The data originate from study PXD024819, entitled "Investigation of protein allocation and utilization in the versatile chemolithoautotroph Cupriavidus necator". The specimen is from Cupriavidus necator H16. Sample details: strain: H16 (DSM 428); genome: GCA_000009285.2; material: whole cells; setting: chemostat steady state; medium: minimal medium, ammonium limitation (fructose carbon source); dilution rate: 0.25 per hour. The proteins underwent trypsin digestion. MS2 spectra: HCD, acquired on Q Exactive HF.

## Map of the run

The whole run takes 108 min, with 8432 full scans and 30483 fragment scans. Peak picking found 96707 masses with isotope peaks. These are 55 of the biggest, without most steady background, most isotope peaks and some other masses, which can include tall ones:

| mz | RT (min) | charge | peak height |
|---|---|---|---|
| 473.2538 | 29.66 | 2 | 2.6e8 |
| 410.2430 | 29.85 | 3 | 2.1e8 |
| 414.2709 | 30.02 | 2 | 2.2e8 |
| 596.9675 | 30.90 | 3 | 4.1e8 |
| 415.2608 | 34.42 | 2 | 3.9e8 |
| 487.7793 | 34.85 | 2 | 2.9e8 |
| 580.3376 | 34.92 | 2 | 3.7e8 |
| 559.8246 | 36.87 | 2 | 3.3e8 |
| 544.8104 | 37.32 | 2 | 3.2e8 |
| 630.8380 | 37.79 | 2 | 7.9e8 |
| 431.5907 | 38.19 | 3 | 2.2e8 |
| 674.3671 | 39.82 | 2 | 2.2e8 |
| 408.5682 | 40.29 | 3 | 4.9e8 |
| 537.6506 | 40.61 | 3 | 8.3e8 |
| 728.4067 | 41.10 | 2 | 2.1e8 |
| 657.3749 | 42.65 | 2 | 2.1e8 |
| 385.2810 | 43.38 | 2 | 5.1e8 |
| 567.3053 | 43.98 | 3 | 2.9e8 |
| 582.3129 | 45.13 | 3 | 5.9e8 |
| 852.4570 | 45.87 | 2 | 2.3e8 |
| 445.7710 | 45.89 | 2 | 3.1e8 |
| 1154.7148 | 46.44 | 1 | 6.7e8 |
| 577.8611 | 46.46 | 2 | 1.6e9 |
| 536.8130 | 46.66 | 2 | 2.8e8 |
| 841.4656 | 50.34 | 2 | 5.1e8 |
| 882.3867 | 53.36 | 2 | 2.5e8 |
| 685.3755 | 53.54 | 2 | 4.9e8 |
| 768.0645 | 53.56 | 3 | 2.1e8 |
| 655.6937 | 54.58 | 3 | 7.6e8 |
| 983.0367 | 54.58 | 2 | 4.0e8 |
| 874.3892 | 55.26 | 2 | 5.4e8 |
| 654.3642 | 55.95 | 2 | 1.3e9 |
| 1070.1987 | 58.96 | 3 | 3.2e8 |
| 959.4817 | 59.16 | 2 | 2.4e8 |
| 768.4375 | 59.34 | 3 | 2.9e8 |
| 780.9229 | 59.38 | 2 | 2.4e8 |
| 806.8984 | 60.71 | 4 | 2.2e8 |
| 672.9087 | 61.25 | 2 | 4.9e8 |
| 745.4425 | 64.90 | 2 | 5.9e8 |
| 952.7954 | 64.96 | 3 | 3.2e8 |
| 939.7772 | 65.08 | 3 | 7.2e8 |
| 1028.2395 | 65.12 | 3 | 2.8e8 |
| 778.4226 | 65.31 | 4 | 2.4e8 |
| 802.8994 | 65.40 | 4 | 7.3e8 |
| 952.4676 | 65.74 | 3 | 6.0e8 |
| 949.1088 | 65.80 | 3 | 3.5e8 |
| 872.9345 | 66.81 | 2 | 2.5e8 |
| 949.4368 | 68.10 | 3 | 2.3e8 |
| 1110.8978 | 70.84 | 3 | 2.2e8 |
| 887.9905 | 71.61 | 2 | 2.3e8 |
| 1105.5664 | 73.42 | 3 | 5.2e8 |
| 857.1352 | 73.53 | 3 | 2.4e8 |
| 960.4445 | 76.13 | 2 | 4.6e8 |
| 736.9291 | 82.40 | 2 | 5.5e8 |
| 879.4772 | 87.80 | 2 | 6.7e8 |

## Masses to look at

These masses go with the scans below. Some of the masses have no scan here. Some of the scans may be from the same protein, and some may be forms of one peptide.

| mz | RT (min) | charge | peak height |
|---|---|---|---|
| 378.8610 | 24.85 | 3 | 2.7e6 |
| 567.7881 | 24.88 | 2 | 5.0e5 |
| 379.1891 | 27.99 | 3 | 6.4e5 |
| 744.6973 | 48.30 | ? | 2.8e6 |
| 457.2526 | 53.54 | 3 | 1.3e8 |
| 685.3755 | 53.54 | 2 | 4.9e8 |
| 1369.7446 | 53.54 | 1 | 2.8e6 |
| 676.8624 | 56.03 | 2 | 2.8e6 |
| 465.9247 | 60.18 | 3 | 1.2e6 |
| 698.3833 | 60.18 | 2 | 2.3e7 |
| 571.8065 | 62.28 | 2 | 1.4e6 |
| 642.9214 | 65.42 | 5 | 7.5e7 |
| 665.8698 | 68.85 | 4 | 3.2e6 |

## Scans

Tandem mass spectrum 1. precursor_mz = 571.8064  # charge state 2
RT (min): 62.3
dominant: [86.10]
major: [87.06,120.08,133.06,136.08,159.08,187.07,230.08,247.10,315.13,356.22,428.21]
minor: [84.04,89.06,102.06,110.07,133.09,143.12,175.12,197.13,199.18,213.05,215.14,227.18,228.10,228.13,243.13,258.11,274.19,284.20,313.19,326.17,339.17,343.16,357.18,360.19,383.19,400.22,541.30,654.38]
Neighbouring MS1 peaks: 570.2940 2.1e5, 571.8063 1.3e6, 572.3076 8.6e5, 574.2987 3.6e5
Top candidate: DAAGILLEINN [99%]
Protein: Ribulose bisphosphate carboxylase small subunit, plasmid (cbbS, Q59102)
Assigned peaks: imm. L/I 86.10 | y1 133.06 | b4 315.13 | y2 247.10 | b2 187.07 | y2-NH3 230.08 | a2 159.08 | b5 428.21 | imm. N 87.06 | LLE internal 356.22 | a5 400.22 | LE internal 243.13 | b3 258.11 | IL internal 227.18 | b6 541.30 | IN internal 228.13 | y3 360.19 | LE-CO internal 215.14 | y3-NH3 343.16 | EIN-H2O internal 339.17 | AAGI internal 313.19 | GIL internal 284.20 | imm. E-H2O 84.04 | imm. E 102.06 | IL-CO internal 199.18 | EIN internal 357.18 | b7 654.38

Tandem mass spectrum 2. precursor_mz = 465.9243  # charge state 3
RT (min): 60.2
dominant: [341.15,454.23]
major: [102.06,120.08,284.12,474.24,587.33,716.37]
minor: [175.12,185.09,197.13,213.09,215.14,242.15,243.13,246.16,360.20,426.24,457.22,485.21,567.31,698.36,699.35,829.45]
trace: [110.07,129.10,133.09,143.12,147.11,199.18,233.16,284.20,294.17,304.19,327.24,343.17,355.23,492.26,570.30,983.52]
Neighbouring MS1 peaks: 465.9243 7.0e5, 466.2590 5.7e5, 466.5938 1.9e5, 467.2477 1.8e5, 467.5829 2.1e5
Top candidate: [+26.0157]-DAAGILLEINNAR [90%]
Protein: Ribulose bisphosphate carboxylase small subunit, plasmid (cbbS, Q59102)
Assigned peaks: b4 341.15 | b5 454.23 | y6 716.37 | y4 474.24 | y5 587.33 | b3 284.12 | imm. E 102.06 | b6 567.31 | b2 213.09 | y7 829.45 | a5 426.24 | y1 175.12 | y3 360.20 | y6-H2O 698.36 | a2 185.09 | LE-CO internal 215.14 | y4-NH3 457.22 | LE internal 243.13 | y2 246.16 | AGI internal 242.15 | y6-NH3 699.35 | AGIL internal 355.23 | y5++ 294.17 | y3-NH3 343.17 | GIL internal 284.20 | y5-NH3 570.30

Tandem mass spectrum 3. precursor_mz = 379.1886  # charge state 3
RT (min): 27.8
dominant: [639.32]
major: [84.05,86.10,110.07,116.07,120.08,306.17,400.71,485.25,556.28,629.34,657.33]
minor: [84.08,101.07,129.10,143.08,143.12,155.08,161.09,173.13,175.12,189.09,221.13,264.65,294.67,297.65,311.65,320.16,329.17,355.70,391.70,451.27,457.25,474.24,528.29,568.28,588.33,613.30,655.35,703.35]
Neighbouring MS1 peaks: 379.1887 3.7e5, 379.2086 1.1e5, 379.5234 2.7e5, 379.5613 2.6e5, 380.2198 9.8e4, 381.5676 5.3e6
Top candidate: STFPN[+0.9840]HYIR [99%]
Protein: Ribulose bisphosphate carboxylase small subunit, plasmid (cbbS, Q59102)
Assigned peaks: imm. L/I 86.10 | imm. F 120.08 | y6++ 400.71 | imm. H 110.07 | a2 161.09 | y4 588.33 | y5 703.35 | y4++ 294.67 | prec++ 568.28 | y1 175.12 | y3 451.27 | y7++ 474.24 | b2 189.09

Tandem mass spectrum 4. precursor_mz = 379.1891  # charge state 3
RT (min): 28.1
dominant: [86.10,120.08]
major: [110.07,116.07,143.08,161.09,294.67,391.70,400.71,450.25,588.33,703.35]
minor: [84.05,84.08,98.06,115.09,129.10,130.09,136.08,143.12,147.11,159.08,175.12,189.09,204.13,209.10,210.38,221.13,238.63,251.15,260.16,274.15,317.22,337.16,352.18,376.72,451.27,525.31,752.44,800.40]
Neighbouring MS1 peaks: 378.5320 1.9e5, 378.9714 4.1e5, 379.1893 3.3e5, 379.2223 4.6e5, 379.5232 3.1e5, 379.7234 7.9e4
Same precursor as scan 3 and at about the same time. Recurring here: that scan's b2, y1, y3, y4, y4++, y5 and y6++.
Top candidate: STFPN[+0.9840]HYIR [99%]
Protein: Ribulose bisphosphate carboxylase small subunit, plasmid (cbbS, Q59102)
Assigned peaks: imm. L/I 86.10 | imm. F 120.08 | y6++ 400.71 | imm. H 110.07 | y4 588.33 | a2 161.09 | y4++ 294.67 | y5 703.35 | b2 189.09 | y1 175.12 | y3 451.27 | y5++ 352.18 | imm. Y 136.08 | y6 800.40

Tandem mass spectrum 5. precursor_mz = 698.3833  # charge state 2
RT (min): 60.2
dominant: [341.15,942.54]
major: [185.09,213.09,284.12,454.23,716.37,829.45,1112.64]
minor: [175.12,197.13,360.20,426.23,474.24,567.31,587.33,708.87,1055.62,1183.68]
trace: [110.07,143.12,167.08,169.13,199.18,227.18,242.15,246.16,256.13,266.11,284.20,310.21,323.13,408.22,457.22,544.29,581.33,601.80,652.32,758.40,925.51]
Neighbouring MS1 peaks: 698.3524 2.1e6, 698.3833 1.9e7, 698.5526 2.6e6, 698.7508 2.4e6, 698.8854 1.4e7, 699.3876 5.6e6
Same neutral mass as scan 2, at another charge and at about the same time. Shared peaks include scan 2's b6, y1, y2, y3, y4, y5, y6 and y7.
Top candidate: [+26.0157]-DAAGILLEINNAR [85%]
Protein: Ribulose bisphosphate carboxylase small subunit, plasmid (cbbS, Q59102)
Assigned peaks: b4 341.15 | y8 942.54 | y7 829.45 | b2 213.09 | b3 284.12 | b5 454.23 | y6 716.37 | y10 1112.64 | a2 185.09 | y5 587.33 | b6 567.31 | y4 474.24 | a5 426.23 | y11 1183.68 | y9 1055.62 | y1 175.12 | y3 360.20 | a3 256.13 | y2 246.16 | b4-H2O 323.13 | y8-NH3 925.51 | b3-H2O 266.11 | AGI internal 242.15 | y4-NH3 457.22 | GIL internal 284.20 | IL internal 227.18 | IL-CO internal 199.18

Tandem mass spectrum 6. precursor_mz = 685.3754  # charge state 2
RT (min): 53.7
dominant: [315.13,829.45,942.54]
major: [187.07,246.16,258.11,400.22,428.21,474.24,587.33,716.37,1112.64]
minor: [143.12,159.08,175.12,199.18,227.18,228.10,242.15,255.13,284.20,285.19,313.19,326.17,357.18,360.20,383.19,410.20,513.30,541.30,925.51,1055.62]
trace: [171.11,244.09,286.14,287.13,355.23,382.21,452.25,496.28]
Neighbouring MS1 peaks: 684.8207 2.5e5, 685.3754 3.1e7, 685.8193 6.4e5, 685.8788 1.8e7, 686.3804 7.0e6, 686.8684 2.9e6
Relative to scan 2, the neutral mass is about 26.01 Da lighter. Shared peaks include scan 2's y1, y2, y3, y4, y5, y6 and y7. Moved by the same mass: scan 2's b2 to 187.07, b3 to 258.11, b4 to 315.13, b5 to 428.21, b6 to 541.30.
Top candidate: DAAGILLEINNAR [99%]
Protein: Ribulose bisphosphate carboxylase small subunit, plasmid (cbbS, Q59102)
Assigned peaks: y8 942.54 | b4 315.13 | y7 829.45 | y6 716.37 | b5 428.21 | b2 187.07 | y5 587.33 | a5 400.22 | b3 258.11 | y2 246.16 | y10 1112.64 | y4 474.24 | a2 159.08 | b6 541.30 | AGI internal 242.15 | y9 1055.62 | y1 175.12 | a6 513.30 | IL internal 227.18 | GIL internal 284.20 | b5-H2O 410.20 | AAGI internal 313.19 | IL-CO internal 199.18 | y3 360.20 | EIN internal 357.18 | y8-NH3 925.51 | GI-CO internal 143.12 | a4 287.13 | AGIL internal 355.23 | GI internal 171.11

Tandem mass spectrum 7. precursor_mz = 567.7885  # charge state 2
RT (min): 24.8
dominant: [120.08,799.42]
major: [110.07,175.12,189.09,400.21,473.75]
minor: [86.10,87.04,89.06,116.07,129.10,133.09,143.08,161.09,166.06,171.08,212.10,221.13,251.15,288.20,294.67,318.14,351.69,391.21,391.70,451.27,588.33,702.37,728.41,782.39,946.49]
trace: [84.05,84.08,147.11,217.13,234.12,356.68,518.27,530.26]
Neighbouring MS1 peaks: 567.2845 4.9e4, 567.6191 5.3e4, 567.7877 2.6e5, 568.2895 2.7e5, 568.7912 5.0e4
Relative to scan 3, the neutral mass is about 0.98 Da lighter. Recurring here: scan 3's b2, y1, y3, y4 and y4++. Shifted by that mass, divided by the ion's charge: that scan's y5 to 702.37, y6++ to 400.21, y7++ to 473.75.
Top candidate: STFPNHYIR [99%]
Protein: Ribulose bisphosphate carboxylase small subunit, plasmid (cbbS, Q59102)
Assigned peaks: imm. F 120.08 | y6 799.42 | y6++ 400.21 | y7++ 473.75 | b2 189.09 | imm. H 110.07 | y1 175.12 | imm. L/I 86.10 | y7 946.49 | y5 702.37 | b3-H2O 318.14 | y6-NH3++ 391.70 | a2 161.09 | y4 588.33 | y3 451.27 | b2-H2O 171.08 | y5++ 351.69 | PN internal 212.10 | y2 288.20 | y6-NH3 782.39 | y4++ 294.67

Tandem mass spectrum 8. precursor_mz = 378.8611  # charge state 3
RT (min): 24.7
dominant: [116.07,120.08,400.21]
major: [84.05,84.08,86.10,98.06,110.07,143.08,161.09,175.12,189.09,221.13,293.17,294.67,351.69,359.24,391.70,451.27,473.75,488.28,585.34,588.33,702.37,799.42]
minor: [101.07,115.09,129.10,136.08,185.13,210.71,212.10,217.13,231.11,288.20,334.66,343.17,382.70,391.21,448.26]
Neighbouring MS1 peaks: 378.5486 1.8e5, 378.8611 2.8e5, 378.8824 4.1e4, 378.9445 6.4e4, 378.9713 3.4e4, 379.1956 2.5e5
Same neutral mass as scan 7, at another charge and at about the same time. The peaks in common include scan 7's y3, y4, y4++, y5, y5++, y6, y6++ and y7++.
Top candidate: STFPNHYIR [99%]
Protein: Ribulose bisphosphate carboxylase small subunit, plasmid (cbbS, Q59102)
Assigned peaks: y6++ 400.21 | imm. F 120.08 | a2 161.09 | imm. L/I 86.10 | y6-NH3++ 391.70 | y4 588.33 | y5 702.37 | y6 799.42 | y1 175.12 | y7++ 473.75 | b2 189.09 | imm. H 110.07 | y5++ 351.69 | y3 451.27 | y4++ 294.67 | PN internal 212.10 | y2 288.20 | imm. Y 136.08 | y5-NH3++ 343.17
Likely also present: KYGVTPEALR/3 at m/z 378.55, with y3 359.24 | b4 448.26 | y4 488.28 | y5 585.34

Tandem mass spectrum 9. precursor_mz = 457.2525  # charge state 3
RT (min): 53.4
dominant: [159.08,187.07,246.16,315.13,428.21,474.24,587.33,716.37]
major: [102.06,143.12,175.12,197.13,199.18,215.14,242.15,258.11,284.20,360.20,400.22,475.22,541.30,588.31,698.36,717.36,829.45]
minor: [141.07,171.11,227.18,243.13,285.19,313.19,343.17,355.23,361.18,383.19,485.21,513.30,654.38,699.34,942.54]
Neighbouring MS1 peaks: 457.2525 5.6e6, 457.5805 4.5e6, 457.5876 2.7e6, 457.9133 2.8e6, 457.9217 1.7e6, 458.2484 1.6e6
The same neutral mass as scan 6, at another charge and at about the same time. Recurring here: scan 6's y1, y2, y3, y4, y5, y6, y7 and y8.
Top candidate: DAAGILLEINNAR [99%]
Protein: Ribulose bisphosphate carboxylase small subunit, plasmid (cbbS, Q59102)
Assigned peaks: a2 159.08 | y4 474.24 | y2 246.16 | y5 587.33 | y6 716.37 | b4 315.13 | b5 428.21 | b2 187.07 | imm. E 102.06 | b6 541.30 | y7 829.45 | a5 400.22 | AGI internal 242.15 | y1 175.12 | IL-CO internal 199.18 | y6-H2O 698.36 | b3 258.11 | y3 360.20 | GI-CO internal 143.12 | LE-CO internal 215.14 | GIL internal 284.20 | LE internal 243.13 | y6-NH3 699.34 | a6 513.30 | IL internal 227.18 | AAGI internal 313.19 | AGIL internal 355.23 | y8 942.54 | b7 654.38 | y3-NH3 343.17 | GI internal 171.11

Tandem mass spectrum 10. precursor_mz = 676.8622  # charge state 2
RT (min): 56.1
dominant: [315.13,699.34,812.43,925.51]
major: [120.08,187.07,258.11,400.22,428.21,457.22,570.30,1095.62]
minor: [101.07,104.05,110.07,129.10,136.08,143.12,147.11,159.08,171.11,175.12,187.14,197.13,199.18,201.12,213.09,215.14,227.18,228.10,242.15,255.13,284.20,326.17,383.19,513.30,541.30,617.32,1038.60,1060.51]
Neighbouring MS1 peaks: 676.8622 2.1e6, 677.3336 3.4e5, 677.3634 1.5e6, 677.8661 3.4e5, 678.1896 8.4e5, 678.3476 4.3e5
Top candidate: DAAGILLEINN[-17.0265]AR [35%] or DAAGILLEIN[-17.0265]NAR [35%]
The peaks do not settle the modification site.
Protein: Ribulose bisphosphate carboxylase small subunit, plasmid (cbbS, Q59102), if the peptide is right
Assigned peaks under the best match: y8 925.51 | b4 315.13 | y7 812.43 | y6 699.34 | b2 187.07 | y5 570.30 | b5 428.21 | a5 400.22 | b3 258.11 | y10 1095.62 | y4 457.22 | a2 159.08 | y1 175.12 | b6 541.30 | GI-CO internal 143.12 | y9 1038.60 | AGI internal 242.15 | IL internal 227.18 | GI internal 171.11 | GIL internal 284.20 | IL-CO internal 199.18 | a6 513.30

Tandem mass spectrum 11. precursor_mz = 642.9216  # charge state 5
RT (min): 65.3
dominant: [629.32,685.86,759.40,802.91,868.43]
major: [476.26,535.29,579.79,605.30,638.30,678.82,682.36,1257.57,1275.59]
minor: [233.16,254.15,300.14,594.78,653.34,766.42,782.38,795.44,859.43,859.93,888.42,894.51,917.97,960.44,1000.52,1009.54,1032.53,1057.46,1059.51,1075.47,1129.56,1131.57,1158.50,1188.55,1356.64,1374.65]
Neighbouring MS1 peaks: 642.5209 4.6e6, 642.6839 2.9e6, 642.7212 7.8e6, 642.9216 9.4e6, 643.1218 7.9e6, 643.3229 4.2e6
Top candidate: VTAFDSTHTVESVVMSFIVNRPADEPGFR picked at isotope +2 [99%]
Protein: Ribulose bisphosphate carboxylase small subunit, plasmid (cbbS, Q59102)
Assigned peaks: y14++ 802.91 | y12++ 685.86 | y11++ 629.32 | y13++ 759.40 | y15++ 868.43 | y4 476.26 | y5 605.30 | y10++ 579.79 | b12-H2O 1257.57 | b12++ 638.30 | b12 1275.59 | b13-H2O++ 678.82 | b13 1374.65 | y8 888.42 | b13-H2O 1356.64 | b3-H2O 254.15 | y16++ 917.97 | y15-NH3++ 859.93 | b11++ 594.78 | b11 1188.55 | b10 1059.51 | y15-H2O++ 859.43 | b9 960.44

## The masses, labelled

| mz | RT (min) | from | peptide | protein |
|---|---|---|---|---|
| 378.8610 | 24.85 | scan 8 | STFPNHYIR | cbbS |
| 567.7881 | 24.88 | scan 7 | STFPNHYIR | cbbS |
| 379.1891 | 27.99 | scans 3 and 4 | STFPN[+0.9840]HYIR | cbbS |
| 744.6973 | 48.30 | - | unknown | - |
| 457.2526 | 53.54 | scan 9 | DAAGILLEINNAR | cbbS |
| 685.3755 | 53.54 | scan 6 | DAAGILLEINNAR | cbbS |
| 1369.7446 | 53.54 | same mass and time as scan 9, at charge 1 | DAAGILLEINNAR | cbbS |
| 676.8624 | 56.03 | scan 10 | DAAGILLEINN[-17.0265]AR (only a guess) | cbbS, if the peptide is right |
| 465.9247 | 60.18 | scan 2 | [+26.0157]-DAAGILLEINNAR | cbbS |
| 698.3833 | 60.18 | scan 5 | [+26.0157]-DAAGILLEINNAR | cbbS |
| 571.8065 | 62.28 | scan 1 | DAAGILLEINN | cbbS |
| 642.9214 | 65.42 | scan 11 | VTAFDSTHTVESVVMSFIVNRPADEPGFR picked at isotope +2 | cbbS |
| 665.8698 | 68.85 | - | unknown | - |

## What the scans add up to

- Scans 1, 2, 3, 4, 5, 6, 7, 8, 9 and 11: 4 peptides of Ribulose bisphosphate carboxylase small subunit, plasmid (cbbS, Q59102). These scans cover residues 60-110 of its 139 residues. Scan 10 may belong here too.